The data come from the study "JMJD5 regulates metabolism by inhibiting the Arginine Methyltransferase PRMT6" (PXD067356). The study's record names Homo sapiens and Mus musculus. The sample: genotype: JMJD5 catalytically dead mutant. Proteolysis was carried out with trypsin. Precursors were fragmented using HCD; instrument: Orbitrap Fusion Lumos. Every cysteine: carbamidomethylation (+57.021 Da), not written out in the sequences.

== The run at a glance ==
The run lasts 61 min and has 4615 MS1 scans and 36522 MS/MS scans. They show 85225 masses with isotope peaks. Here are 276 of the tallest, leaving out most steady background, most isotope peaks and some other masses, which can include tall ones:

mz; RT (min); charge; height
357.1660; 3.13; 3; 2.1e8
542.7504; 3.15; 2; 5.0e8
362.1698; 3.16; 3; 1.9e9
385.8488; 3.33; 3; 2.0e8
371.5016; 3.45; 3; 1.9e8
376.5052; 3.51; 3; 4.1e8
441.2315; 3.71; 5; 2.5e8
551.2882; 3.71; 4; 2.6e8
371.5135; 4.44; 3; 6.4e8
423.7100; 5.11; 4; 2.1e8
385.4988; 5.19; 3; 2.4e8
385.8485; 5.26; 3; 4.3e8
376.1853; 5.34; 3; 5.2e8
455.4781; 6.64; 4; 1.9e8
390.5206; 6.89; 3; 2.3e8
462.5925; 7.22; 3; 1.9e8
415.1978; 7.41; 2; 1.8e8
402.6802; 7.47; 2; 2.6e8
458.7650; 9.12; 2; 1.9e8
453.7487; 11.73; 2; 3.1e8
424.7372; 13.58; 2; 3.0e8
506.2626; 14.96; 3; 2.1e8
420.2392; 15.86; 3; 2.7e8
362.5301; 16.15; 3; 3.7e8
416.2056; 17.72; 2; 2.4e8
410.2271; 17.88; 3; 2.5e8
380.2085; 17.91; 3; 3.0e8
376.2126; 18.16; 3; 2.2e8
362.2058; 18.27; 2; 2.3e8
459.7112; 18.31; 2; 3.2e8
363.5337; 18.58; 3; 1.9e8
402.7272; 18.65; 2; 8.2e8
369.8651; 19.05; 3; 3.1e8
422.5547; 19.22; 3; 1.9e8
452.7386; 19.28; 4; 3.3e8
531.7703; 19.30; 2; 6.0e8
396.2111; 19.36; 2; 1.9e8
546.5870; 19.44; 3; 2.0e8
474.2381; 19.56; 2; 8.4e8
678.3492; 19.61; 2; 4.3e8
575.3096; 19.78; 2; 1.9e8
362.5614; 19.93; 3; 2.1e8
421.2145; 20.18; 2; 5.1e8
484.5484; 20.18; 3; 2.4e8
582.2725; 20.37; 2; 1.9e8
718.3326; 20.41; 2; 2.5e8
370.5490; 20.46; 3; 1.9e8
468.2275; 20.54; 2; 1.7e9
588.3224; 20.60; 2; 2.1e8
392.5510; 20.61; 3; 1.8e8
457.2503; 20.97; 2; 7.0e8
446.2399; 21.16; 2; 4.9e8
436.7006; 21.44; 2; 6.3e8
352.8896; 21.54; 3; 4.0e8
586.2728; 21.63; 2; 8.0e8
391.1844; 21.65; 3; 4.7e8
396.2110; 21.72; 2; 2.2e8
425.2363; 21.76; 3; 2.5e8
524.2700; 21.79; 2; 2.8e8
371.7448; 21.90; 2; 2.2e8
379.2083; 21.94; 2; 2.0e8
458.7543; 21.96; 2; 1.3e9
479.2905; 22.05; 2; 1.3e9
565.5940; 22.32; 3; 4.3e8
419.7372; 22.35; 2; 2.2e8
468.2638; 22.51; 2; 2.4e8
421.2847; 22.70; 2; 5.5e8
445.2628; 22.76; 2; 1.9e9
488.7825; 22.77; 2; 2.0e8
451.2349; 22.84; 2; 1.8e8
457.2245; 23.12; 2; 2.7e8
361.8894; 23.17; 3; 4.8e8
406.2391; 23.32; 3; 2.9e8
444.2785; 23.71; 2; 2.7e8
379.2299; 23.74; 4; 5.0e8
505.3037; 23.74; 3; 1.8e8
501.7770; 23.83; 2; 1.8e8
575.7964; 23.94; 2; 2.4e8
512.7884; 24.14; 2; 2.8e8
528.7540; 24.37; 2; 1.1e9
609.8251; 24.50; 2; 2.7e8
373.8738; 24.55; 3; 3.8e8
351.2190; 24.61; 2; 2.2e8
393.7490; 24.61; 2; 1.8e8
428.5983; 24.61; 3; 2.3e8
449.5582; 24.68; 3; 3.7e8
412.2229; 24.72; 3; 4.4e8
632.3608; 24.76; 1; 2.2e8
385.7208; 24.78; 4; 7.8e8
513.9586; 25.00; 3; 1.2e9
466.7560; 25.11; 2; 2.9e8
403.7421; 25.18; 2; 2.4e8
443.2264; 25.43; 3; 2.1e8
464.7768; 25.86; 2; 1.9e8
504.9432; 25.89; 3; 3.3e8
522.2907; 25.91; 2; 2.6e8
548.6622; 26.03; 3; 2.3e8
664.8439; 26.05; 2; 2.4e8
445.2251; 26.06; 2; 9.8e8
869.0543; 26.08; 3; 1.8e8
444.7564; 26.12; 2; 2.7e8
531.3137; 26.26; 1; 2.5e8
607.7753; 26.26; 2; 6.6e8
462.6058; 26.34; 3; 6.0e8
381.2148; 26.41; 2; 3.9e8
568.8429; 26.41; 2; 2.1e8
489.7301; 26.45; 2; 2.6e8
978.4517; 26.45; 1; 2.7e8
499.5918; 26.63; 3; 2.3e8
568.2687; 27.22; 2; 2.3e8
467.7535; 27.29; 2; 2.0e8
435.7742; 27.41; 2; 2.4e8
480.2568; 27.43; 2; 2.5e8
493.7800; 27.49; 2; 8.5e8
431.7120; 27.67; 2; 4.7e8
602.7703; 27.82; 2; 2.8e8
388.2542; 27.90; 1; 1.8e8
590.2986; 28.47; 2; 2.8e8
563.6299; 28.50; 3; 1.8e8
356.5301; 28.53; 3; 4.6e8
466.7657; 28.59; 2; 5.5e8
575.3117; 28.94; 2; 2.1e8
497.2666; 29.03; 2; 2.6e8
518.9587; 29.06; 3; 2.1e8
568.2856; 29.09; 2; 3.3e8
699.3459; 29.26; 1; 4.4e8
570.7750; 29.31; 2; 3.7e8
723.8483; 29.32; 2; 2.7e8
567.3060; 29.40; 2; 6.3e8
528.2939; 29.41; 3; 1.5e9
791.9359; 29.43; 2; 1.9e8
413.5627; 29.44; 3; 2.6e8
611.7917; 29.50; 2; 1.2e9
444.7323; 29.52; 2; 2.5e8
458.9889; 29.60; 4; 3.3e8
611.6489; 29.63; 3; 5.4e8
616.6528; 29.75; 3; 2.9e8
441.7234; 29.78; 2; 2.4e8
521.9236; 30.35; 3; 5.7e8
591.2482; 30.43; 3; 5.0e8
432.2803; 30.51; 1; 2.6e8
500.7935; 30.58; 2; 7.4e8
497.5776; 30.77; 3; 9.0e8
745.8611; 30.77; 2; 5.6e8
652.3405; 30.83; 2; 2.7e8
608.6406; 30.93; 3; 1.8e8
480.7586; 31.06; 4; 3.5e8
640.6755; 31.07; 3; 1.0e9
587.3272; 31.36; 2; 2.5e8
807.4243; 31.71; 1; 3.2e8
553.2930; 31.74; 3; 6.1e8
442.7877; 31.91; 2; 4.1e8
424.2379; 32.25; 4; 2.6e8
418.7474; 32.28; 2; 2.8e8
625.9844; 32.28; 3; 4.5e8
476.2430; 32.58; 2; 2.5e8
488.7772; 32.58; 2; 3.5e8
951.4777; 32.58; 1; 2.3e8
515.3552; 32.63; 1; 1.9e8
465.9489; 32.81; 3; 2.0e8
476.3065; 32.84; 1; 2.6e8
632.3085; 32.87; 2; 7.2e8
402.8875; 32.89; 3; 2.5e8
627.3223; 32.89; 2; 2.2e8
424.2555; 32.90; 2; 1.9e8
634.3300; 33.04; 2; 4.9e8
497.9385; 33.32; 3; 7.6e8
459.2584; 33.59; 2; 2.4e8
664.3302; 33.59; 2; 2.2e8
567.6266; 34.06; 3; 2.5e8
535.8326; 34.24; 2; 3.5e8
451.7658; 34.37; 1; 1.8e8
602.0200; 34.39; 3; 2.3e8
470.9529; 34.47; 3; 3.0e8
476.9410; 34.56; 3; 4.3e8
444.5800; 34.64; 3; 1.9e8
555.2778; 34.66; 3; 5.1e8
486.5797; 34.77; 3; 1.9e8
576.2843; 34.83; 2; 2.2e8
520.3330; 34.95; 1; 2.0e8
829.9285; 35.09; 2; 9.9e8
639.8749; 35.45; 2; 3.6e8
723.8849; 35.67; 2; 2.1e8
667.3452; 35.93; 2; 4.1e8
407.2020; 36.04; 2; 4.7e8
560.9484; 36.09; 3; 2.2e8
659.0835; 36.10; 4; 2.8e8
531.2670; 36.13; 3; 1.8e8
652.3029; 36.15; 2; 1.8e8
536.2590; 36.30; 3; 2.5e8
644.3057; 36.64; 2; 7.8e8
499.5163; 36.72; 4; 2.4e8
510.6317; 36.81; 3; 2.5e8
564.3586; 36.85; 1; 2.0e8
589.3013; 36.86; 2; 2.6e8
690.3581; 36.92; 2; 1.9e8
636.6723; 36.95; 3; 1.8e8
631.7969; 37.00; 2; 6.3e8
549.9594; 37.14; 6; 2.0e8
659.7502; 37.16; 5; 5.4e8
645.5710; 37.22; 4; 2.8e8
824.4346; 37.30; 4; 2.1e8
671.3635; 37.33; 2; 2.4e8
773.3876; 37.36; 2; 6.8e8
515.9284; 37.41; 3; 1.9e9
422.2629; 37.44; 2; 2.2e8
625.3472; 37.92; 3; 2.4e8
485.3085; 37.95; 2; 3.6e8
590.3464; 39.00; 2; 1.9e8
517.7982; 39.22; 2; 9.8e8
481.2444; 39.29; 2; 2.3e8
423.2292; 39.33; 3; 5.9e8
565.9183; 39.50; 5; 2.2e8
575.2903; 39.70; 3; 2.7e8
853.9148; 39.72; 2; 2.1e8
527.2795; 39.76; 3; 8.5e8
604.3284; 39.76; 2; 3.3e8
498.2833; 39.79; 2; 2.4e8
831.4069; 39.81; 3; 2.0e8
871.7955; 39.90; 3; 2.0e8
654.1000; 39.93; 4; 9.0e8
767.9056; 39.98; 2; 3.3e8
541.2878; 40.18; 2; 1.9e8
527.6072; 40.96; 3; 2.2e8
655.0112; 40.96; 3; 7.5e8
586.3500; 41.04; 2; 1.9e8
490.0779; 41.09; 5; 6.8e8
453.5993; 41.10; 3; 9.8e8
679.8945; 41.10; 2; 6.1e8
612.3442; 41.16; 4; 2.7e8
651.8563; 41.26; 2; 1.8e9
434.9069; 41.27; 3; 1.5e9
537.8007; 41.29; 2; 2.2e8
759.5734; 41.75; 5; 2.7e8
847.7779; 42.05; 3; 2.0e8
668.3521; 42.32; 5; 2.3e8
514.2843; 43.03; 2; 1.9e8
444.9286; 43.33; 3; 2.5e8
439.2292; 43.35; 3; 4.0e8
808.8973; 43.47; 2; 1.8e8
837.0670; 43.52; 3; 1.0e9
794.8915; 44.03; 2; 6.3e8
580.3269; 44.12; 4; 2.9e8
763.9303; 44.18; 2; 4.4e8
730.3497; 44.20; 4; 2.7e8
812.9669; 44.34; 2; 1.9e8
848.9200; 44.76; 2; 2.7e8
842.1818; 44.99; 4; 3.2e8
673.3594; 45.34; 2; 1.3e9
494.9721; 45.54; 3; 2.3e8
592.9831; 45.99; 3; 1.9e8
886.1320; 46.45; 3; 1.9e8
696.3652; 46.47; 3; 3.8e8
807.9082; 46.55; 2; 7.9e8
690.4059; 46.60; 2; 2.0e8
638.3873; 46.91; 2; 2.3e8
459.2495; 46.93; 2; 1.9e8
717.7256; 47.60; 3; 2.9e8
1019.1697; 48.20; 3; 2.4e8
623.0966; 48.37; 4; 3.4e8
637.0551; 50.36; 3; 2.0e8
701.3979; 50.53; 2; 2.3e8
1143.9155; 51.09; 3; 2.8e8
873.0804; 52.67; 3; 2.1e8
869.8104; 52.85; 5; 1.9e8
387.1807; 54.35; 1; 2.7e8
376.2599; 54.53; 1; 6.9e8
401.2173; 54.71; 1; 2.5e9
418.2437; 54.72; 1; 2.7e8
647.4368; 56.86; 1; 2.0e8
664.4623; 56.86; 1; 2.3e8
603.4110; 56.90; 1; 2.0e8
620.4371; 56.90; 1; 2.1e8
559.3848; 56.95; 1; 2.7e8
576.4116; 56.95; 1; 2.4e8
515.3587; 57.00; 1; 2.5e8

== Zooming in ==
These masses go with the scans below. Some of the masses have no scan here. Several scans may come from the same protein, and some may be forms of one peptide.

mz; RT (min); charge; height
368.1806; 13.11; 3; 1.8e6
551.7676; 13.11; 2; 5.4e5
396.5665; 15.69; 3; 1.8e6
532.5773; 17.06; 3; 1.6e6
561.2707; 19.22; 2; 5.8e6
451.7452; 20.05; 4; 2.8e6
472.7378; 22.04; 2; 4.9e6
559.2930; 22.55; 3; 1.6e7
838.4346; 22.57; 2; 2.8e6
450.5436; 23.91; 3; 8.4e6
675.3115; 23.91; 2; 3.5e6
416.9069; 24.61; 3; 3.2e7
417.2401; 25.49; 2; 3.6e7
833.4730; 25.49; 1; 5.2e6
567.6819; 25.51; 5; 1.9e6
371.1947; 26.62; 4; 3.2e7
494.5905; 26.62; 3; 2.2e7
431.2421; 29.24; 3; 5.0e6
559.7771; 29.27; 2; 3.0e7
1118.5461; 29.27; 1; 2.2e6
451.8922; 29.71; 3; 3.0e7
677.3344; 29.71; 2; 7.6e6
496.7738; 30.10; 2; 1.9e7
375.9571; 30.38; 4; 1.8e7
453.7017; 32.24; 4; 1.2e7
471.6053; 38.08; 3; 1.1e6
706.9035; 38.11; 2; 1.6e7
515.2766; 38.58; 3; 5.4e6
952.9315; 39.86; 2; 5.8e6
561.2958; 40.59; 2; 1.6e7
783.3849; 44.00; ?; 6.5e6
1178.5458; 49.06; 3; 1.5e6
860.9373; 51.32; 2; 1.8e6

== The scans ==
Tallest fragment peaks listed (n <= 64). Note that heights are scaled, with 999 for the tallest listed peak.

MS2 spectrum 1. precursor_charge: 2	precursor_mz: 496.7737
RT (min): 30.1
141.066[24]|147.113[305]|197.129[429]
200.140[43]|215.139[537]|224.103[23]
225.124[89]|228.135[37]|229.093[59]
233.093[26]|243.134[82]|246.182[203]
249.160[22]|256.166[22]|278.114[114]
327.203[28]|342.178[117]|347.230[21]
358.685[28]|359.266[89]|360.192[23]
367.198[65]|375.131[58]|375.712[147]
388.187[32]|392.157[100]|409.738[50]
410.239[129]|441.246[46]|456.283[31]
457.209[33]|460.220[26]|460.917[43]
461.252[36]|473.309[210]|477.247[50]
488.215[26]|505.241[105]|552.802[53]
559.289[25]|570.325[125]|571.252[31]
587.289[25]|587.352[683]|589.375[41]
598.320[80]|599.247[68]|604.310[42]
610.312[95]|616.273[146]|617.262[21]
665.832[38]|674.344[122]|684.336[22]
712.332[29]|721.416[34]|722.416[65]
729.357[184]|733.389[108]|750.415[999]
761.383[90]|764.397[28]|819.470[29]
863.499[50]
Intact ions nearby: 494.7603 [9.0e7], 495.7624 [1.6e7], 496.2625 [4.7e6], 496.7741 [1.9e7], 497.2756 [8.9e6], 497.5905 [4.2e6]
Best match: ELYNNLVK, 0.99
Assignments: 147.113 is y1, 200.140 is int NL-CO, 215.139 is a2, 225.124 is b2-H2O, 228.135 is int NL, 229.093 is int NN, 243.134 is b2, 246.182 is y2, 278.114 is int YN, 327.203 is int NLV, 342.178 is int NNL, 359.266 is y3, 367.198 is y6-NH3++, 375.712 is y6++, 388.187 is b3-H2O, 392.157 is int YNN, 441.246 is int NNLV, 456.283 is y4-NH3, 473.309 is y4, 505.241 is int LYNN, 570.325 is y5-NH3, 587.352 is y5, 616.273 is b5-H2O, 617.262 is b5-NH3, 729.357 is b6-H2O, 733.389 is y6-NH3, 750.415 is y6, 863.499 is y7

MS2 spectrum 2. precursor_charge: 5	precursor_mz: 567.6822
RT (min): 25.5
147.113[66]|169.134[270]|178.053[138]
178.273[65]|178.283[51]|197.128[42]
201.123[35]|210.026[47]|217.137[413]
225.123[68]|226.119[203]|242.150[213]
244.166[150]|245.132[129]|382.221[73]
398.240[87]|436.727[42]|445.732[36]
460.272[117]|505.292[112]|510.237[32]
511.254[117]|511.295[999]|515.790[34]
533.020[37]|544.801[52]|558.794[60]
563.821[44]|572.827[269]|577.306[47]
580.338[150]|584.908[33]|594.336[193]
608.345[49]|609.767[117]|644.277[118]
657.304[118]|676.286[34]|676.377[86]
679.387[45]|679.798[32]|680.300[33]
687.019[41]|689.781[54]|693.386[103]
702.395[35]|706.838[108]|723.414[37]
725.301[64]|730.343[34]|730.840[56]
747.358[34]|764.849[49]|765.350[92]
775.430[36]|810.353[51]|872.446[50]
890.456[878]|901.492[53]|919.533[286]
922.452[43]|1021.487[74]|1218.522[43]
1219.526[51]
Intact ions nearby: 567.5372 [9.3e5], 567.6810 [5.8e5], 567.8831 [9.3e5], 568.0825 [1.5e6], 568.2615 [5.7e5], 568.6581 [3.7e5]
Best match: IQPVSWHHSGGTGDCAPQPVDHKVPK, 0.90
Assignments: 147.113 is y1, 225.123 is b2-NH3, 242.150 is b2, 244.166 is y2, 382.221 is y10+++, 460.272 is y8++, 515.790 is y9-NH3++, 563.821 is y10-H2O++, 572.827 is y10++, 577.306 is int PVDHK, 608.345 is y11++, 676.377 is int PVDHKV, 723.414 is y6, 730.343 is b14++, 730.840 is b14++ iso1, 810.353 is b15++, 919.533 is y8

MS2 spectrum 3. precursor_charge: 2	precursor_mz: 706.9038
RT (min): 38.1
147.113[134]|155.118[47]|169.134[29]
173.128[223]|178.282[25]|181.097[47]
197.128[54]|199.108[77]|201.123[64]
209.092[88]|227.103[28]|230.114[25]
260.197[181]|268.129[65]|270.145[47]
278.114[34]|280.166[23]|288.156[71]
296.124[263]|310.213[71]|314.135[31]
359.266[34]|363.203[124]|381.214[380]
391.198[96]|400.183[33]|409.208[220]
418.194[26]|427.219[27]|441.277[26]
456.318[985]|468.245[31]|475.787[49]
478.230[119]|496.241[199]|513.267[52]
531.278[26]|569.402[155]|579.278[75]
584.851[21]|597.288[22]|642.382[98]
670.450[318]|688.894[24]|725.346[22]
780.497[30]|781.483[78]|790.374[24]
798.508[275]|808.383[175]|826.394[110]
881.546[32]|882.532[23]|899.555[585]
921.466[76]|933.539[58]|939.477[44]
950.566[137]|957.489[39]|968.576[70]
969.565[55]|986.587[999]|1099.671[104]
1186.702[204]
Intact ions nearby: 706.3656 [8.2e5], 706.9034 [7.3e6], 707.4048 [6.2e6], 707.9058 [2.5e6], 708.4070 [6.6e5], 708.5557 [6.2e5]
Best match: EPSLSTQTLPVIK, 0.99
Assignments: 147.113 is y1, 169.134 is int PV-CO, 173.128 is int SL-CO, 197.128 is int PV, 199.108 is a2, 201.123 is int SL, 209.092 is b2-H2O, 227.103 is b2, 230.114 is int TQ, 260.197 is y2, 270.145 is int SLS-H2O, 288.156 is int SLS, 296.124 is b3-H2O, 310.213 is int LPV, 314.135 is b3, 359.266 is y3, 409.208 is b4-H2O, 418.194 is int STQT, 427.219 is b4, 441.277 is y8-H2O++, 456.318 is y4, 496.241 is b5-H2O, 569.402 is y5, 584.851 is y11-H2O++, 597.288 is b6-H2O, 642.382 is y12++, 670.450 is y6, 725.346 is b7-H2O, 780.497 is y7-H2O, 781.483 is y7-NH3, 798.508 is y7, 826.394 is b8-H2O, 881.546 is y8-H2O, 882.532 is y8-NH3, 899.555 is y8, 939.477 is b9-H2O, 957.489 is b9, 968.576 is y9-H2O, 969.565 is y9-NH3, 986.587 is y9, 1099.671 is y10, 1186.702 is y11

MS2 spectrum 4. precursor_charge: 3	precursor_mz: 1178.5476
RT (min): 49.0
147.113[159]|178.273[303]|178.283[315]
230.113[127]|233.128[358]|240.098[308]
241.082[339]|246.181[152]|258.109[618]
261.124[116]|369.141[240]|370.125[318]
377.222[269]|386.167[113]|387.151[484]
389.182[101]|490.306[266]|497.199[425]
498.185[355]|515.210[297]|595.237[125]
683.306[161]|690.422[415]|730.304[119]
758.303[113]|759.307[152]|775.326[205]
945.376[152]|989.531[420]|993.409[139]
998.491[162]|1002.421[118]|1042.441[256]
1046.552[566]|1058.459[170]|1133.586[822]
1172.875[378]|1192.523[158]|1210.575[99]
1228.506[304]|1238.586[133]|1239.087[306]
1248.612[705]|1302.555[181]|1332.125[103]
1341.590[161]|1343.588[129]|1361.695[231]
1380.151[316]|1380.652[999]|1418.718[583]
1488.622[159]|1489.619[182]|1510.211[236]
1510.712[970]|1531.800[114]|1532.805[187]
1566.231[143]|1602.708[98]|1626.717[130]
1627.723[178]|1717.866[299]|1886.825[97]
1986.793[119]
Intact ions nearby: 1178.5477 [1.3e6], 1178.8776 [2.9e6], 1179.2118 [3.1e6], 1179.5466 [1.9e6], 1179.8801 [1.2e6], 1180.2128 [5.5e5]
Best match: QEEQPYPWGPRDSMDGELGLDSGPSDSLLMVK, 0.99
Assignments: 147.113 is y1, 230.113 is a2, 233.128 is int PY-CO, 240.098 is b2-H2O, 241.082 is b2-NH3, 246.181 is y2, 258.109 is b2, 261.124 is int PY, 369.141 is b3-H2O, 370.125 is b3-NH3, 377.222 is y3, 387.151 is b3, 389.182 is int QPY, 490.306 is y4, 497.199 is b4-H2O, 498.185 is b4-NH3, 515.210 is b4, 595.237 is b5-NH3, 690.422 is y6, 758.303 is b6-NH3, 775.326 is b6, 989.531 is y9, 993.409 is b17-NH3++, 1046.552 is y10, 1058.459 is b8, 1133.586 is y11, 1172.875 is p-NH3+++, 1238.586 is y24++, 1239.087 is y24++ iso1, 1248.612 is y12, 1361.695 is y13, 1380.151 is y26++, 1380.652 is y26++ iso1, 1418.718 is y14, 1510.211 is y28++, 1531.800 is y15, 1532.805 is y15 iso1, 1717.866 is y17

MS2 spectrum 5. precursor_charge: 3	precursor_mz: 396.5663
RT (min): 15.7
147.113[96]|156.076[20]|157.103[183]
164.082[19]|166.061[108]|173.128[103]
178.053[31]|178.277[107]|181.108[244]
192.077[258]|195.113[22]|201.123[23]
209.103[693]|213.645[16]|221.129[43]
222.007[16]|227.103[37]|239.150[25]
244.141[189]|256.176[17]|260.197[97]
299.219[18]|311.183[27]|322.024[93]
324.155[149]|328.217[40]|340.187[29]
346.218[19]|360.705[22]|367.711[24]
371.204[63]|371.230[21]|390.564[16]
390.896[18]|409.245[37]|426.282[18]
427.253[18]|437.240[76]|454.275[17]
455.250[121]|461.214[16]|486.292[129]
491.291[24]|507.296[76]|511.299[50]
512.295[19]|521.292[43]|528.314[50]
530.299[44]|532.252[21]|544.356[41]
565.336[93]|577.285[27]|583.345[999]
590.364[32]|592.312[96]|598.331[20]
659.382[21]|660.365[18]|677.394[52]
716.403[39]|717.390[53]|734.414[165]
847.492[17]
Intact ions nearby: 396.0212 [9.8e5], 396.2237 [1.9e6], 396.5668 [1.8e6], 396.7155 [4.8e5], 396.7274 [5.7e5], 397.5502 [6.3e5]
Best match: RSPLGSVRSTK, 0.99
Assignments: 147.113 is y1, 244.141 is b2, 367.711 is y7++, 390.564 is p-H2O+++, 390.896 is p-H2O+++ iso1, 426.282 is a4, 427.253 is b8++, 454.275 is b4, 491.291 is y4, 511.299 is b5, 521.292 is b10++, 590.364 is y5, 598.331 is b6, 659.382 is y6-H2O, 660.365 is y6-NH3, 677.394 is y6, 716.403 is y7-H2O, 717.390 is y7-NH3, 734.414 is y7, 847.492 is y8

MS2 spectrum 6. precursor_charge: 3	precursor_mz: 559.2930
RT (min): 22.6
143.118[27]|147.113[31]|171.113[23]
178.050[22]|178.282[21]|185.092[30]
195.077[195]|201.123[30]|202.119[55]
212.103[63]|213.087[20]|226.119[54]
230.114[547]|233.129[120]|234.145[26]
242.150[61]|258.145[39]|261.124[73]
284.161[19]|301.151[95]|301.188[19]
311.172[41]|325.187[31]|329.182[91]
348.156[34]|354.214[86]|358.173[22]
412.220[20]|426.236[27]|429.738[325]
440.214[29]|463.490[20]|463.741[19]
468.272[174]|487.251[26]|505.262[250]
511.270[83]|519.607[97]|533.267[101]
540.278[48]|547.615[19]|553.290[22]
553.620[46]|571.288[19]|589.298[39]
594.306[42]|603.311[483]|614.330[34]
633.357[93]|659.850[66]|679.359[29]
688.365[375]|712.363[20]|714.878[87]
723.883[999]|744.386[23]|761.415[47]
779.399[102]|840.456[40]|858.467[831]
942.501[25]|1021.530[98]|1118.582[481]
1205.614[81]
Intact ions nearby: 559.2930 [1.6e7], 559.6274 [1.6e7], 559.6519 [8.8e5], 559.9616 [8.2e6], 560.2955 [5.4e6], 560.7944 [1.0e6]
Best match: TQAGLSPYPQKPSSSK, 0.99
Assignments: 143.118 is int GL-CO, 147.113 is y1, 171.113 is int GL, 185.092 is int SP, 201.123 is int LS, 202.119 is a2, 212.103 is b2-H2O, 213.087 is b2-NH3, 226.119 is int PQ, 230.114 is b2, 233.129 is int PY-CO, 234.145 is y2, 242.150 is int AGL, 258.145 is int GLS, 261.124 is int PY, 301.151 is b3, 329.182 is int AGLS, 348.156 is int SPY, 354.214 is int PQK, 358.173 is b4, 429.738 is y8++, 487.251 is y5-H2O, 505.262 is y5, 511.270 is y9++, 540.278 is b6-H2O, 553.290 is p-H2O+++, 553.620 is p-NH3+++, 594.306 is y11-H2O++, 603.311 is y11++, 614.330 is int PYPQK, 633.357 is y6, 659.850 is y12++, 679.359 is y13-H2O++, 688.365 is y13++, 714.878 is y14-H2O++, 723.883 is y14++, 744.386 is y7-NH3, 761.415 is y7, 779.399 is y15-NH3++, 840.456 is y8-H2O, 858.467 is y8, 1021.530 is y9, 1118.582 is y10, 1205.614 is y11

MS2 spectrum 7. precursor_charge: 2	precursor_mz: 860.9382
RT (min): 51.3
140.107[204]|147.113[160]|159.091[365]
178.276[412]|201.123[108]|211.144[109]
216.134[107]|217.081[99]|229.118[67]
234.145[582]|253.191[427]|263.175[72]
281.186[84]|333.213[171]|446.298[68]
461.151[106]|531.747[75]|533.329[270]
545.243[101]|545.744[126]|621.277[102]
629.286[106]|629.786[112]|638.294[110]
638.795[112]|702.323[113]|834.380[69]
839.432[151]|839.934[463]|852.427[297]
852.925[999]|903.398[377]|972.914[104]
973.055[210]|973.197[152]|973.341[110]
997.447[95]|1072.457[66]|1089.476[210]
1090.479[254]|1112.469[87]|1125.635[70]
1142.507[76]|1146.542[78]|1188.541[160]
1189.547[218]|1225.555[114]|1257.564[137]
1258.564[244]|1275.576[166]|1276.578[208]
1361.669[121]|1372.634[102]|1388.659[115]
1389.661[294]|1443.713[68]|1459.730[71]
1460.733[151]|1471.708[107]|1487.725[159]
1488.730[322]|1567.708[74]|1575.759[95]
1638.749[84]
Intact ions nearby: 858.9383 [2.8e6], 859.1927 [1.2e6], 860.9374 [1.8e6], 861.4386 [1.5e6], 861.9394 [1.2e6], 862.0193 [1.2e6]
Best match: no peptide assigned

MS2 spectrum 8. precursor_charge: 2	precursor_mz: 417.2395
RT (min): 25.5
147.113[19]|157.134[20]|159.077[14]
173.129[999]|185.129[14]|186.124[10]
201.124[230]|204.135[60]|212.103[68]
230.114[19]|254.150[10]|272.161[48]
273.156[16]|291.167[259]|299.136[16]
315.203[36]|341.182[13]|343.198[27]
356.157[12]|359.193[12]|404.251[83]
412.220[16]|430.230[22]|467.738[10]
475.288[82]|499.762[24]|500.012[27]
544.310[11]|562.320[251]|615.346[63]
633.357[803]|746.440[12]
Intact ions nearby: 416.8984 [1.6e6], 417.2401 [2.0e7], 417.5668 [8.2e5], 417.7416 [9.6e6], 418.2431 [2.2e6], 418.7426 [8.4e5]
Best match: SLASAISGK, 0.99
Assignments: 147.113 is y1, 157.134 is int LA-CO, 159.077 is int AS, 173.129 is a2, 185.129 is int LA, 186.124 is y2-H2O, 201.124 is b2, 204.135 is y2, 212.103 is int ASA-H2O, 230.114 is int ASA, 254.150 is b3-H2O, 272.161 is b3, 273.156 is y3-H2O, 291.167 is y3, 341.182 is b4-H2O, 343.198 is int LASA, 359.193 is b4, 404.251 is y4, 412.220 is b5-H2O, 430.230 is b5, 475.288 is y5, 544.310 is y6-H2O, 562.320 is y6, 615.346 is y7-H2O, 633.357 is y7, 746.440 is y8

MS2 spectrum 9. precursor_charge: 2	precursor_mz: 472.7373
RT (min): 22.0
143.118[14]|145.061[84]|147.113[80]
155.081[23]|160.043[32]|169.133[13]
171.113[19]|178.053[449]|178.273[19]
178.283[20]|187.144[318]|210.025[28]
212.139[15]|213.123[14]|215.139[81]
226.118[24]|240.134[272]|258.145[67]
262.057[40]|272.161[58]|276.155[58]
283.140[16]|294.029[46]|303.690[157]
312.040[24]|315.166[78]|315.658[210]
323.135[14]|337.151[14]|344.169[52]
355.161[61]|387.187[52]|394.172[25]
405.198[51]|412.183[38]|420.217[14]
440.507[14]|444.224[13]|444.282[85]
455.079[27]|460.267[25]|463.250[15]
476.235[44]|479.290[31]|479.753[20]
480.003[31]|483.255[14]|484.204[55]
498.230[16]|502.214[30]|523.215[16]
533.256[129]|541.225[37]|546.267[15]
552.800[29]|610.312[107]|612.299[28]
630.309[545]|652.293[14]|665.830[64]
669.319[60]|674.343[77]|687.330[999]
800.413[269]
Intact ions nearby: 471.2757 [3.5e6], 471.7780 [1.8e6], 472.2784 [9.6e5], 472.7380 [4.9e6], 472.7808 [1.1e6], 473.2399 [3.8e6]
Best match: APGEKGEEK, 0.80
Assignments: 147.113 is y1, 226.118 is b3, 258.145 is y2-H2O, 276.155 is y2, 337.151 is b4-H2O, 355.161 is b4, 387.187 is y3-H2O, 405.198 is y3, 483.255 is b5, 652.293 is b7-NH3, 669.319 is b7

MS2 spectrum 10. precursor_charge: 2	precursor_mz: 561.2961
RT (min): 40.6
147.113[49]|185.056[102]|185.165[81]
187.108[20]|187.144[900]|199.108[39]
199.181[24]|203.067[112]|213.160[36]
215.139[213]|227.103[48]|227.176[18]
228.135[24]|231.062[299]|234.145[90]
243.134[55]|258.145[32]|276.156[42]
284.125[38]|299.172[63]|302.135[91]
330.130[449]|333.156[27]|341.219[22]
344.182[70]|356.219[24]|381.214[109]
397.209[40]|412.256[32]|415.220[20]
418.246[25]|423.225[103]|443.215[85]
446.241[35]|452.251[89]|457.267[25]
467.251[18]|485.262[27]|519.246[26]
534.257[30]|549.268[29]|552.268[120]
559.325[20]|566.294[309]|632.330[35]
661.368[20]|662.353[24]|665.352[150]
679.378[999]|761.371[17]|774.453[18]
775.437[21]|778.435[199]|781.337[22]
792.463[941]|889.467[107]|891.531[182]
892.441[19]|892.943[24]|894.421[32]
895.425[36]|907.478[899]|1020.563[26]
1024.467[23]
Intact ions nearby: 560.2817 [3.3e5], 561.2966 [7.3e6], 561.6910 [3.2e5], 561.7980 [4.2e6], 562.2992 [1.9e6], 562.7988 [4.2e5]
Best match: DDVILNAFSK, 0.99
Assignments: 147.113 is y1, 185.165 is int VI-CO, 199.181 is int IL-CO, 203.067 is a2, 213.160 is int VI, 227.176 is int IL, 228.135 is int LN, 231.062 is b2, 234.145 is y2, 299.172 is int LNA, 302.135 is a3, 330.130 is b3, 333.156 is int NAF, 341.219 is int ILN, 381.214 is y3, 412.256 is int ILNA, 415.220 is a4, 443.215 is b4, 446.241 is int LNAF, 452.251 is y4, 549.268 is y5-NH3, 566.294 is y5, 661.368 is y6-H2O, 662.353 is y6-NH3, 679.378 is y6, 774.453 is y7-H2O, 775.437 is y7-NH3, 792.463 is y7, 891.531 is y8
Likely interfering peptide: TIELIEFEK, charge 2, m/z 561.31; its peaks: 215.139 is b2, 276.156 is y2, 344.182 is b3, 423.225 is y3, 457.267 is b4, 552.268 is y4, 665.352 is y5, 778.435 is y6, 907.478 is y7, 1020.563 is y8

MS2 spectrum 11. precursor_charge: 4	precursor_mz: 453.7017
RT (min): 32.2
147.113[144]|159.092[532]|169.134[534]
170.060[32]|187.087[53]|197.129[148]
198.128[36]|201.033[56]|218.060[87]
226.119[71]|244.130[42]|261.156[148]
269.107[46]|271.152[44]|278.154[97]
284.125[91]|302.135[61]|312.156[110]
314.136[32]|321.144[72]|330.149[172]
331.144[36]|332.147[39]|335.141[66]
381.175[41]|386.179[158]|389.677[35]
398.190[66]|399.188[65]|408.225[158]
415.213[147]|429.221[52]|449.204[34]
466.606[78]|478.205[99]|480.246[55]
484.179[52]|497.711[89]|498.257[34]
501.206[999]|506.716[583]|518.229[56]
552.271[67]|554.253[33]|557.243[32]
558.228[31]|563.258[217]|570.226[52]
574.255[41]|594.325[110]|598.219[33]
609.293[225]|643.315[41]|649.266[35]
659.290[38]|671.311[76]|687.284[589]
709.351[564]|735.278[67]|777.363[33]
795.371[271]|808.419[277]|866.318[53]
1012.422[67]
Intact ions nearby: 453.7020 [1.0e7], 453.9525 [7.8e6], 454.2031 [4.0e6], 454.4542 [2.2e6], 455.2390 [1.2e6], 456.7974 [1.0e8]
Best match: RNDDWLGCWGHHMK, 0.99
Assignments: 147.113 is y1, 159.092 is W immonium, 218.060 is int GC, 269.107 is int HM, 271.152 is b2, 278.154 is y2, 331.144 is int LGC, 332.147 is int GHH, 335.141 is b5-H2O++, 386.179 is b3, 389.677 is y6-NH3++, 398.190 is y6++, 415.213 is y3, 449.204 is p-H2O++++, 478.205 is y7++, 484.179 is b4-NH3, 501.206 is b4, 506.716 is y8++, 518.229 is int WGHH, 552.271 is y4, 563.258 is y9++, 609.293 is y5, 659.290 is a5, 687.284 is b5, 795.371 is y6, 1012.422 is y8

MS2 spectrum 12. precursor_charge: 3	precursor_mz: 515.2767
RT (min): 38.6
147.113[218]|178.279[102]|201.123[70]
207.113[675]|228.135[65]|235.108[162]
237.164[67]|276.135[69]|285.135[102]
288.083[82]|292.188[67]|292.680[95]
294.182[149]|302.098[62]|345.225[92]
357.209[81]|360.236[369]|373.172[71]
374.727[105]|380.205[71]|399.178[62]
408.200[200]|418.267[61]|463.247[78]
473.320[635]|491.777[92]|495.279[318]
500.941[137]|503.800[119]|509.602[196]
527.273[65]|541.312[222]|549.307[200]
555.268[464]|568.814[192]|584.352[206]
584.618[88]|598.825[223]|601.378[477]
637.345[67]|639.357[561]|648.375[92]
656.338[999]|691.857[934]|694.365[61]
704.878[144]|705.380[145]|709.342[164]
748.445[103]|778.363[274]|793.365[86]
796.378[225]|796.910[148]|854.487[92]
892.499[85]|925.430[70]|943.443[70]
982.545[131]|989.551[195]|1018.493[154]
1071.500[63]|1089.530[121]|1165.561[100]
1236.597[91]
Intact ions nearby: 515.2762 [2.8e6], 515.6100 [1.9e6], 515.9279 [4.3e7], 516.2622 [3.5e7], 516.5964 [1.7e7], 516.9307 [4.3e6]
Best match: [Carbamyl]-LNHFPGSFQIGRK, 0.85
Assignments: 147.113 is y1, 207.113 is int SF-CO, 235.108 is int SF, 237.164 is y4++, 276.135 is int FQ, 285.135 is int HF, 292.680 is y5-NH3++, 360.236 is y3, 374.727 is y6++, 380.205 is a3, 399.178 is int NHF, 408.200 is b3, 463.247 is y12+++, 473.320 is y4, 495.279 is y9++, 509.602 is p-NH3+++, 527.273 is a4, 555.268 is b4, 568.814 is y10++, 584.352 is y5-NH3, 601.378 is y5, 637.345 is y11++, 694.365 is y12++, 709.342 is b6, 748.445 is y6, 778.363 is b7-H2O, 796.378 is b7, 892.499 is y8, 925.430 is b8-H2O, 943.443 is b8, 989.551 is y9, 1071.500 is b9

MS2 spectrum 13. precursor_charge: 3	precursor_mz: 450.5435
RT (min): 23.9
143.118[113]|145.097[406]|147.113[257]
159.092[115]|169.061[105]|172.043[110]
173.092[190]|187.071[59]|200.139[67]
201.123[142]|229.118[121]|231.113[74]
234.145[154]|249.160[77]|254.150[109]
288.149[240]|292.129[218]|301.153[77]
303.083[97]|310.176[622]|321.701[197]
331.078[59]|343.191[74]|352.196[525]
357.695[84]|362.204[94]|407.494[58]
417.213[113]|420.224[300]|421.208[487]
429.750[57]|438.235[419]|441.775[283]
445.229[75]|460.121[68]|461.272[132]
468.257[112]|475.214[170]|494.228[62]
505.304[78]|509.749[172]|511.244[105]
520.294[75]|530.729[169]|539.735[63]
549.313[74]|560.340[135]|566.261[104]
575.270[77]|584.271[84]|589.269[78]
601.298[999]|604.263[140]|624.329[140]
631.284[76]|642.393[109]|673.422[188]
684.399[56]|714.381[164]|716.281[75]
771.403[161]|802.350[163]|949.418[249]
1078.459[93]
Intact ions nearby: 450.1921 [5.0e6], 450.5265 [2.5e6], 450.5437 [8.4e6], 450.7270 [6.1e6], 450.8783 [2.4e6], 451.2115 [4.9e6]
Best match: TAVEFGNHMESK, 0.99
Assignments: 145.097 is a2, 147.113 is y1, 173.092 is b2, 234.145 is y2, 254.150 is b3-H2O, 475.214 is y8++, 494.228 is y4, 530.729 is y9-H2O++, 539.735 is y9++, 589.269 is y10++, 631.284 is y5, 802.350 is y7, 949.418 is y8, 1078.459 is y9
Likely interfering peptide: EGLYQYK, charge 2, m/z 450.73; its peaks: 187.071 is b2, 310.176 is y2, 438.235 is y3, 601.298 is y4, 714.381 is y5, 771.403 is y6

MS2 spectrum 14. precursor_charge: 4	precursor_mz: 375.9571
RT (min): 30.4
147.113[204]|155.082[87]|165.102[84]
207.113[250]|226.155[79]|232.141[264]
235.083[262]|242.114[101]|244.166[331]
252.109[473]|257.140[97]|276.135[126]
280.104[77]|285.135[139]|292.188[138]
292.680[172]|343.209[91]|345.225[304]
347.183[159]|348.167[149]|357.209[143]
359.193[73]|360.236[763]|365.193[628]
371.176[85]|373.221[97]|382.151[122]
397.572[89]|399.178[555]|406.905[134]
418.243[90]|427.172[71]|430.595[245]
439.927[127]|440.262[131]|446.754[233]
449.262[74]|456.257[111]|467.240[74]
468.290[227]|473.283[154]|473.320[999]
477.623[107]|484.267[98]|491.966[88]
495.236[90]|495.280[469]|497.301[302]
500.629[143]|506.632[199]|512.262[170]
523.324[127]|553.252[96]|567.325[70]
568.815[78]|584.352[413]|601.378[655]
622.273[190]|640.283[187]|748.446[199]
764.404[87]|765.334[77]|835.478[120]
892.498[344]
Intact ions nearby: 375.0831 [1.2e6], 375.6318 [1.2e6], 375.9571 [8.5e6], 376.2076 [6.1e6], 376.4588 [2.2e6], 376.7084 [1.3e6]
Compared with scan 12, the neutral mass is about 43.01 Da lighter. Recurring here: scan 12's y1, y3, y4, y5, y6, y8, y9++ and y10++. Moved by the same mass: scan 12's b3 to 365.193, b4 to 512.262.
Best match: LNHFPGSFQIGRK, 0.99
Assignments: 147.113 is y1, 155.082 is int PG, 242.114 is int PGS, 252.109 is int NH, 257.140 is int HF-CO, 276.135 is int FQ, 285.135 is int HF, 292.680 is y5-NH3++, 343.209 is y3-NH3, 347.183 is b3-H2O, 348.167 is b3-NH3, 360.236 is y3, 365.193 is b3, 399.178 is int NHF, 418.243 is y7++, 446.754 is y8++, 473.320 is y4, 484.267 is a4, 495.236 is b4-NH3, 495.280 is y9++, 512.262 is b4, 568.815 is y10++, 584.352 is y5-NH3, 601.378 is y5, 748.446 is y6, 835.478 is y7, 892.498 is y8

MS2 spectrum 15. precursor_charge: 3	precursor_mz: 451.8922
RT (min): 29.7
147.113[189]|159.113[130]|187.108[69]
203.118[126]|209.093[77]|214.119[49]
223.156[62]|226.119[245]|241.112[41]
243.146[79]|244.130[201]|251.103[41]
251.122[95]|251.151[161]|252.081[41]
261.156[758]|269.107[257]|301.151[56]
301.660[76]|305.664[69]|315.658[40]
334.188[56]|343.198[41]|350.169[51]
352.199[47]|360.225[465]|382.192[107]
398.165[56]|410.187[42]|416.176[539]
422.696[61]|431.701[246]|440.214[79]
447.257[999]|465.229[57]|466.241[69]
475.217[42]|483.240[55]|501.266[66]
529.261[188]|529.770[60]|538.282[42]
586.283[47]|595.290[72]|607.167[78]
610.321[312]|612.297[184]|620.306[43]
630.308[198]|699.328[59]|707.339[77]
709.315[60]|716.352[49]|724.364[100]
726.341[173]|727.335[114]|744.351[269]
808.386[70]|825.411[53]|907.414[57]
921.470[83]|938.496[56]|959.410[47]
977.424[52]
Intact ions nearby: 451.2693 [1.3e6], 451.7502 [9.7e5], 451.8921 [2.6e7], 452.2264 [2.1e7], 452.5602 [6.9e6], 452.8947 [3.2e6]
Best match: FMHLTNYSVNK, 0.99
Assignments: 147.113 is y1, 159.113 is int SV-CO, 187.108 is int SV, 214.119 is int VN, 223.156 is int HL-CO, 241.112 is int MH-CO, 243.146 is y2-H2O, 244.130 is y2-NH3, 251.103 is int YS, 251.122 is a2, 251.151 is int HL, 261.156 is y2, 269.107 is int MH, 301.151 is int SVN, 305.664 is y5++, 315.658 is b5++, 334.188 is int HLT-H2O, 343.198 is y3-NH3, 352.199 is int HLT, 360.225 is y3, 382.192 is int MHL, 398.165 is b3-H2O, 416.176 is b3, 447.257 is y4, 466.241 is int HLTN, 483.240 is int MHLT, 501.266 is a4, 529.261 is b4, 529.770 is y9-NH3++, 538.282 is y9++, 595.290 is y10-NH3++, 610.321 is y5, 612.297 is b5-H2O, 630.308 is b5, 707.339 is y6-NH3, 716.352 is a6, 724.364 is y6, 726.341 is b6-H2O, 744.351 is b6, 808.386 is y7-NH3, 825.411 is y7, 907.414 is b7, 921.470 is y8-NH3, 938.496 is y8, 977.424 is b8-NH3

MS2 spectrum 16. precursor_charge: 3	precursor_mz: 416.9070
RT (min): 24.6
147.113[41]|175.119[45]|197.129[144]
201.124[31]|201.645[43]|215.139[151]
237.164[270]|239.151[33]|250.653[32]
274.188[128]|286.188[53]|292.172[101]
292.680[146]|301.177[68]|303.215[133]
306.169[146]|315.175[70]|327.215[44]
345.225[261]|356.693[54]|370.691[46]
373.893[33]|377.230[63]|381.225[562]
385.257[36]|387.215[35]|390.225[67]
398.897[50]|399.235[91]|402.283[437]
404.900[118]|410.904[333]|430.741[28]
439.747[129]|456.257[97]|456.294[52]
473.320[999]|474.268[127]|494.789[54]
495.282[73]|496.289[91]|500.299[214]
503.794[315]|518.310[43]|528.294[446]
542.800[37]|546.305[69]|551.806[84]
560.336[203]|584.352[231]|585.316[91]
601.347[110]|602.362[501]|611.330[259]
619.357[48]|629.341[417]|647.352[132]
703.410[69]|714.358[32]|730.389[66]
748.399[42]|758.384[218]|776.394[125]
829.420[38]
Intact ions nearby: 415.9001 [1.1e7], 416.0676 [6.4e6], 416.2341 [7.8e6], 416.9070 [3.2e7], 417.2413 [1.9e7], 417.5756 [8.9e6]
Best match: EIRFTEAVRK, 0.99
Assignments: 147.113 is y1, 201.645 is y3++, 215.139 is a2, 237.164 is y4++, 286.188 is y2-NH3, 292.680 is y5-H2O++, 303.215 is y2, 315.175 is b5-H2O++, 327.215 is int AVR, 373.893 is y9+++, 381.225 is b3-H2O, 385.257 is y3-NH3, 399.235 is b3, 402.283 is y3, 410.904 is p-H2O+++, 456.257 is int EAVR, 456.294 is y4-NH3, 473.320 is y4, 494.789 is y8-H2O++, 495.282 is y8-NH3++, 503.794 is y8++, 518.310 is a4, 528.294 is b4-H2O, 542.800 is b9-H2O++, 546.305 is b4, 551.806 is b9++, 560.336 is y9++, 584.352 is y5-H2O, 602.362 is y5, 619.357 is a5, 629.341 is b5-H2O, 647.352 is b5, 703.410 is y6, 748.399 is a6, 758.384 is b6-H2O, 776.394 is b6, 829.420 is b7-H2O

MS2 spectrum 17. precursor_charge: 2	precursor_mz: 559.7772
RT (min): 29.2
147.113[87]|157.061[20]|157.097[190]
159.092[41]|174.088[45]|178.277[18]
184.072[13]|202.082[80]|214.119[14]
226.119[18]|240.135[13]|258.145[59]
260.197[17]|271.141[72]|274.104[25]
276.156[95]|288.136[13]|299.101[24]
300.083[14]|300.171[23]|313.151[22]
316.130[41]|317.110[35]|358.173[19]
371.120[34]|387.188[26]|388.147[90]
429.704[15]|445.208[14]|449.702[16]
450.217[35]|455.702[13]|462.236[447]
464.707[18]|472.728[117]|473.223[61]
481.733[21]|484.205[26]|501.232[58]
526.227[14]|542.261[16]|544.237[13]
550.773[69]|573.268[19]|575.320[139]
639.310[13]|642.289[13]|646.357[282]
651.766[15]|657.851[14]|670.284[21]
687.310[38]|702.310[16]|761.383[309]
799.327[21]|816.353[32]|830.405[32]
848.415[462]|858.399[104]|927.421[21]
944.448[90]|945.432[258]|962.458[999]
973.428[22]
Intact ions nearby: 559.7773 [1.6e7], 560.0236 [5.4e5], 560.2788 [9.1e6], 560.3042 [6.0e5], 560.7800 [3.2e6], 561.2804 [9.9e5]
Best match: GVNSDAIWEK, 0.99
Assignments: 147.113 is y1, 157.097 is b2, 159.092 is W immonium, 174.088 is int NS-CO, 184.072 is int NS-H2O, 202.082 is int NS, 214.119 is int VN, 258.145 is y2-H2O, 271.141 is b3, 274.104 is int SDA, 276.156 is y2, 288.136 is int WE-CO, 299.101 is int NSD-H2O, 300.171 is int IW, 316.130 is int WE, 317.110 is int NSD, 358.173 is b4, 387.188 is int SDAI, 388.147 is int NSDA, 445.208 is y3-NH3, 462.236 is y3, 472.728 is y8-H2O++, 473.223 is y8-NH3++, 481.733 is y8++, 526.227 is b6-H2O, 544.237 is b6, 550.773 is p-H2O++, 575.320 is y4, 639.310 is b7-H2O, 646.357 is y5, 761.383 is y6, 830.405 is y7-H2O, 848.415 is y7, 944.448 is y8-H2O, 945.432 is y8-NH3, 962.458 is y8

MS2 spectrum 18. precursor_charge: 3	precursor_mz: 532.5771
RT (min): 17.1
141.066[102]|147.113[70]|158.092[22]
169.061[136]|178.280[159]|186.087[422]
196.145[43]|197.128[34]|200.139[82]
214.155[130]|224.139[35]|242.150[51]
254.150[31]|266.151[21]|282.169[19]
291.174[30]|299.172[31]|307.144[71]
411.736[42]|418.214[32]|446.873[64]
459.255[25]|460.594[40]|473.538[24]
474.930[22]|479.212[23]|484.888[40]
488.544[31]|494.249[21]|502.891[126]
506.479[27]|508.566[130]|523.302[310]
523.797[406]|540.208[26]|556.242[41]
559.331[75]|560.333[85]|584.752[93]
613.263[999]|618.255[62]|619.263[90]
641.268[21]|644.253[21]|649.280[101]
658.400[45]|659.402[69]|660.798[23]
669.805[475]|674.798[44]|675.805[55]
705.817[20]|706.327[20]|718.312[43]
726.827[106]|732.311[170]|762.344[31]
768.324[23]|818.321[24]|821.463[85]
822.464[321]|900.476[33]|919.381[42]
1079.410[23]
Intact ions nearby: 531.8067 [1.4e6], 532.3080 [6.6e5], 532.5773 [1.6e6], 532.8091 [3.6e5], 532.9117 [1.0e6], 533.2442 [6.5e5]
Best match: no peptide assigned

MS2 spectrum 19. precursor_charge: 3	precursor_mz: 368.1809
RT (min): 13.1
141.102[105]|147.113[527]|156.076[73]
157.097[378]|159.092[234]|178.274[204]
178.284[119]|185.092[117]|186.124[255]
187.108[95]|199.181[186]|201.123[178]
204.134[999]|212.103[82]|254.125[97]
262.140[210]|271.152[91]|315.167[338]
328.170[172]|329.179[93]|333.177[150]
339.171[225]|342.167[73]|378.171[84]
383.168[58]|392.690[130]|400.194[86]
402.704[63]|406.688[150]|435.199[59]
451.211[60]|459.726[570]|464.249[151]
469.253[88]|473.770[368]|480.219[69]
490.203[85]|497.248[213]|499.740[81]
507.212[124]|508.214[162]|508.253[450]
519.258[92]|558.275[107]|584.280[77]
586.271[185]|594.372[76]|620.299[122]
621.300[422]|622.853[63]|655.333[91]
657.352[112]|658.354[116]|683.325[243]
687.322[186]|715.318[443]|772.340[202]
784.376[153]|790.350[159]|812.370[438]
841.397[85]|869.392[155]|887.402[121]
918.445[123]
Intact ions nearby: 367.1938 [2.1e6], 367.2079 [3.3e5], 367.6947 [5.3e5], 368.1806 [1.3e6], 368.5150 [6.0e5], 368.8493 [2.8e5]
Best match: SPNREWEGK, 0.99
Assignments: 147.113 is y1, 157.097 is a2, 159.092 is W immonium, 185.092 is b2, 186.124 is y2-H2O, 187.108 is y2-NH3, 204.134 is y2, 315.167 is y3-H2O, 333.177 is y3, 339.171 is y8+++, 400.194 is int NRE, 402.704 is y6++, 451.211 is y7-NH3++, 459.726 is y7++, 497.248 is int PNRE, 499.740 is y8-NH3++, 508.253 is y8++, 519.258 is y4, 584.280 is b5, 586.271 is int NREW, 683.325 is int PNREW, 812.370 is int PNREWE, 918.445 is y7

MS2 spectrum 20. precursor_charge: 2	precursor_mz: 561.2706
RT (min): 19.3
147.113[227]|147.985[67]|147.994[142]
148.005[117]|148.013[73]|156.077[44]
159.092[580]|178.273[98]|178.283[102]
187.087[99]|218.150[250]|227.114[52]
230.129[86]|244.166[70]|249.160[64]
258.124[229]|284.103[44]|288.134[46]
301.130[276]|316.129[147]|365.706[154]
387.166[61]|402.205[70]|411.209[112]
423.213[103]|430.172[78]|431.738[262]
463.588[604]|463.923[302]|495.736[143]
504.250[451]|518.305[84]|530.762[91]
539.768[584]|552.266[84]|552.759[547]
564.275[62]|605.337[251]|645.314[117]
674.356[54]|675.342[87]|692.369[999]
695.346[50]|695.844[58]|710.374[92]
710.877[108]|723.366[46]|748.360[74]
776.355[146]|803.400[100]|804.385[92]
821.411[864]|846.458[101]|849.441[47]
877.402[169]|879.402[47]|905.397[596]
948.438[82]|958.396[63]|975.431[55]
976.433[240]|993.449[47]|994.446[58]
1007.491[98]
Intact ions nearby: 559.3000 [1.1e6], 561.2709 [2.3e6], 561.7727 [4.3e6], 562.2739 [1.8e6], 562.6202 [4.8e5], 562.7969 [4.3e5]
Best match: [Carbamyl]-AWESSSRQK, 0.65
Assignments: 147.113 is y1, 159.092 is W immonium, 288.134 is int WE-CO, 301.130 is b2, 316.129 is int WE, 402.205 is y7-H2O++, 411.209 is y7++, 430.172 is b3, 495.736 is y8-NH3++, 504.250 is y8++, 518.305 is y4, 552.266 is p-H2O++, 552.759 is p-NH3++, 605.337 is y5, 674.356 is y6-H2O, 675.342 is y6-NH3, 692.369 is y6, 803.400 is y7-H2O, 804.385 is y7-NH3, 821.411 is y7, 958.396 is b8-NH3, 975.431 is b8, 1007.491 is y8

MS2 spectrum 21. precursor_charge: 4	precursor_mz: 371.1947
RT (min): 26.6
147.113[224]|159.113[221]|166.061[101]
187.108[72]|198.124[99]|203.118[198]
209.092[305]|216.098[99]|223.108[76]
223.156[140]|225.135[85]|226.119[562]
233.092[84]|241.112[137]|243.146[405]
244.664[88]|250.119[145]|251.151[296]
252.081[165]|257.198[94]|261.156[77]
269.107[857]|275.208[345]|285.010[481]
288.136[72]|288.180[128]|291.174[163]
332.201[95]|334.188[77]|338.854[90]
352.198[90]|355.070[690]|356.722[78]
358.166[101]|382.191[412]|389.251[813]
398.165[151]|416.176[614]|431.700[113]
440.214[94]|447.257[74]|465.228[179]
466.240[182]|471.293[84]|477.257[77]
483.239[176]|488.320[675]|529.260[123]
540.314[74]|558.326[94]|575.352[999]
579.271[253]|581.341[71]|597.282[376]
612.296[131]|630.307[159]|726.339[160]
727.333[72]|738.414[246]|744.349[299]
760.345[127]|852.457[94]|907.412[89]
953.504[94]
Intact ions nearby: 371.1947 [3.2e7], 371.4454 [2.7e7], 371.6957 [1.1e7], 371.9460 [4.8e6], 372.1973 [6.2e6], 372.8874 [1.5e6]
Relative to scan 15, this peptide measures about 128.09 Da heavier. The peaks in common include that scan's b3, b4, b5, b6, b7 and y1. Shifted by that mass: that scan's y2 to 389.251 (y3 here), y3 to 488.320 (y4 here), y4 to 575.352 (y5 here), y5 to 738.414 (y6 here), y6 to 852.457 (y7 here).
Best match: FMHLTNYSVNKK, 0.99
Assignments: 147.113 is y1, 159.113 is int SV-CO, 187.108 is int SV, 216.098 is int TN, 223.156 is int HL-CO, 241.112 is int MH-CO, 243.146 is int NK, 244.664 is y4++, 251.151 is int HL, 257.198 is y2-H2O, 269.107 is int MH, 275.208 is y2, 288.180 is y5++, 334.188 is int HLT-H2O, 352.198 is int HLT, 382.191 is int MHL, 389.251 is y3, 398.165 is b3-H2O, 416.176 is b3, 466.240 is int HLTN, 471.293 is y4-NH3, 477.257 is y8++, 483.239 is int MHLT, 488.320 is y4, 529.260 is b4, 558.326 is y5-NH3, 575.352 is y5, 612.296 is b5-H2O, 630.307 is b5, 726.339 is b6-H2O, 738.414 is y6, 744.349 is b6, 852.457 is y7, 907.412 is b7, 953.504 is y8

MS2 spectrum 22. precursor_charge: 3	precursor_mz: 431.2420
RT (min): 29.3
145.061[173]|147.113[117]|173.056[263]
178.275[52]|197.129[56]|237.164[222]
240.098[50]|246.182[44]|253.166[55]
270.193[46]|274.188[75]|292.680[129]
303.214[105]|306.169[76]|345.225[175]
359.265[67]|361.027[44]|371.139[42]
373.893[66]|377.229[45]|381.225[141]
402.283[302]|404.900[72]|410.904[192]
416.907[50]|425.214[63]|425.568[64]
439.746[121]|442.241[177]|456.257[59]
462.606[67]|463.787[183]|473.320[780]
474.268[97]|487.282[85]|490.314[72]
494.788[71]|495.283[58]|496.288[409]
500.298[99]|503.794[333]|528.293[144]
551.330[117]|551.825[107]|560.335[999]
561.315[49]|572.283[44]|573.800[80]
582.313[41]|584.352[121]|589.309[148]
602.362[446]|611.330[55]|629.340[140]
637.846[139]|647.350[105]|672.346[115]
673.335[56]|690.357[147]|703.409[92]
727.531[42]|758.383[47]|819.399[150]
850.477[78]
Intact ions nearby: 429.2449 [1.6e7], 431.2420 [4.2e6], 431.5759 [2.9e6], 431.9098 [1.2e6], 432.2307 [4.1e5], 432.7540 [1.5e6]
Compared with scan 16, this peptide measures about 43.01 Da heavier. The peaks in common include that scan's y3, y4, y4++, y5, y6, y8++, y9++ and y9+++. Moved by the same mass: that scan's b3 to 442.241, b4 to 589.309, b5 to 690.357, b6 to 819.399.
Best match: [Carbamyl]-EIRFTEAVRK, 0.90
Assignments: 145.061 is a1, 147.113 is y1, 173.056 is b1, 237.164 is y4++, 270.193 is int IR, 292.680 is y5-H2O++, 303.214 is y2, 373.893 is y9+++, 402.283 is y3, 425.214 is b3-NH3, 425.568 is p-NH3+++, 442.241 is b3, 456.257 is int EAVR, 473.320 is y4, 494.788 is y8-H2O++, 495.283 is y8-NH3++, 503.794 is y8++, 551.330 is y9-H2O++, 551.825 is y9-NH3++, 560.335 is y9++, 561.315 is a4, 572.283 is b4-NH3, 584.352 is y5-H2O, 589.309 is b4, 602.362 is y5, 672.346 is b5-H2O, 673.335 is b5-NH3, 690.357 is b5, 703.409 is y6, 819.399 is b6, 850.477 is y7

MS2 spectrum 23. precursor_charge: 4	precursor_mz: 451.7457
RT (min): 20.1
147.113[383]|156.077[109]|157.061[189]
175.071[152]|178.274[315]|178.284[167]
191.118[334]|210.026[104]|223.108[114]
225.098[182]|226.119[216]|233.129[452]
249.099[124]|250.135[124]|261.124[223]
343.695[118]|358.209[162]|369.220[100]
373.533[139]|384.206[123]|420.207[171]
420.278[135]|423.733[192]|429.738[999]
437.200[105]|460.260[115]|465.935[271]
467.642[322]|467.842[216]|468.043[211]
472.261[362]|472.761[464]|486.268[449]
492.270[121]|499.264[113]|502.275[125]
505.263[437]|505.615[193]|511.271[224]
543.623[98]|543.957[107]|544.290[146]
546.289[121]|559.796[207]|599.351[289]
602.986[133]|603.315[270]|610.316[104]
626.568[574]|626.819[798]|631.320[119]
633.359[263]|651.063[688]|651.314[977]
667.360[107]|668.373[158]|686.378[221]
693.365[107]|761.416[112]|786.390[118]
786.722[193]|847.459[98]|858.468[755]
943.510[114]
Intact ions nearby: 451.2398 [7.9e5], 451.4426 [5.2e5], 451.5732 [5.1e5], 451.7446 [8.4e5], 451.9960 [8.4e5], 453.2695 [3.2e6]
Against scan 6, this peptide measures about 128.10 Da heavier. The peaks in common include scan 6's y1, y5, y6, y7, y8, y8++, y9++ and y11++. Moved by the same mass: that scan's b2 to 358.209 (b3 here), b4 to 486.268 (b5 here).
Best match: KTQAGLSPYPQKPSSSK, 0.99
Assignments: 147.113 is y1, 343.695 is b7++, 358.209 is b3, 373.533 is y10+++, 429.738 is y8++, 486.268 is b5, 505.263 is y5, 511.271 is y9++, 559.796 is y10++, 599.351 is b6, 603.315 is y11++, 633.359 is y6, 668.373 is b7-H2O, 686.378 is b7, 761.416 is y7, 858.468 is y8

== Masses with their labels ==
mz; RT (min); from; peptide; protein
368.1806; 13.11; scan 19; SPNREWEGK; Ncor1
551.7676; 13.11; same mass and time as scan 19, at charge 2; SPNREWEGK; Ncor1
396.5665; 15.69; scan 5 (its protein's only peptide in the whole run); RSPLGSVRSTK; DHX38 (rests on one peptide)
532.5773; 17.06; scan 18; not assigned; -
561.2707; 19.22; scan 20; [Carbamyl]-AWESSSRQK (uncertain); TTLL4, if the peptide is right
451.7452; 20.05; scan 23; KTQAGLSPYPQKPSSSK; TTLL4
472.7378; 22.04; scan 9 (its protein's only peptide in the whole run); APGEKGEEK (uncertain); ISM2, if the peptide is right (rests on one peptide)
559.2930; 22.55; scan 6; TQAGLSPYPQKPSSSK; TTLL4
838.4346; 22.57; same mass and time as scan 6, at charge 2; TQAGLSPYPQKPSSSK; TTLL4
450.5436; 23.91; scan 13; TAVEFGNHMESK; ZNF282
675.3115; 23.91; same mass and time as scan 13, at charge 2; TAVEFGNHMESK; ZNF282
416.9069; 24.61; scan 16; EIRFTEAVRK; TTLL4
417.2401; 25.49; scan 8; SLASAISGK; TTLL4
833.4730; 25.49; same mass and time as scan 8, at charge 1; SLASAISGK; TTLL4
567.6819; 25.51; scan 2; IQPVSWHHSGGTGDCAPQPVDHKVPK; TTLL4
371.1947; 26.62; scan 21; FMHLTNYSVNKK; TTLL4 (or a close relative)
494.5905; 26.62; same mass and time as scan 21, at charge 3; FMHLTNYSVNKK; TTLL4 (or a close relative)
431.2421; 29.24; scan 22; [Carbamyl]-EIRFTEAVRK; TTLL4
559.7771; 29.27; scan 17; GVNSDAIWEK; TTLL4
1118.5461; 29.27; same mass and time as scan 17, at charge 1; GVNSDAIWEK; TTLL4
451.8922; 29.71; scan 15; FMHLTNYSVNK; TTLL4 (or a close relative)
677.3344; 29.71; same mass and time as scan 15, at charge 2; FMHLTNYSVNK; TTLL4 (or a close relative)
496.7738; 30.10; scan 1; ELYNNLVK; ZNF282
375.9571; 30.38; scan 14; LNHFPGSFQIGRK; TTLL4
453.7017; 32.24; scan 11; RNDDWLGCWGHHMK; TTLL4
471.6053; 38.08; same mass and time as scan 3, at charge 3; EPSLSTQTLPVIK; TTLL4
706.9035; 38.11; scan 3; EPSLSTQTLPVIK; TTLL4
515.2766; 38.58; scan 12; [Carbamyl]-LNHFPGSFQIGRK; TTLL4
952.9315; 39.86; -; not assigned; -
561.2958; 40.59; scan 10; DDVILNAFSK; TTLL4
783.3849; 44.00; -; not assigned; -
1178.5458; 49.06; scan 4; QEEQPYPWGPRDSMDGELGLDSGPSDSLLMVK; ZNF282
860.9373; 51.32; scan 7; not assigned; -

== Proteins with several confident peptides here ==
- Scans 1, 4 and 13: 3 peptides of Zinc finger protein 282 (ZNF282, Q9UDV7). These scans cover residues 139-150, 221-228 and 370-401 of its 671 residues.
- Scans 2, 3, 6, 8, 10, 11, 12, 14, 15, 16, 17, 21, 22 and 23: 12 peptides of Tubulin monoglutamylase TTLL4 (TTLL4, Q14679). These scans cover residues 196-204, 247-272, 333-342, 633-646, 659-671, 805-816, 847-856, 1099-1108, 1137-1153 and 1161-1173 of its 1199 residues. 2 of the peptides could also come from a close relative. Scan 20 may belong here too.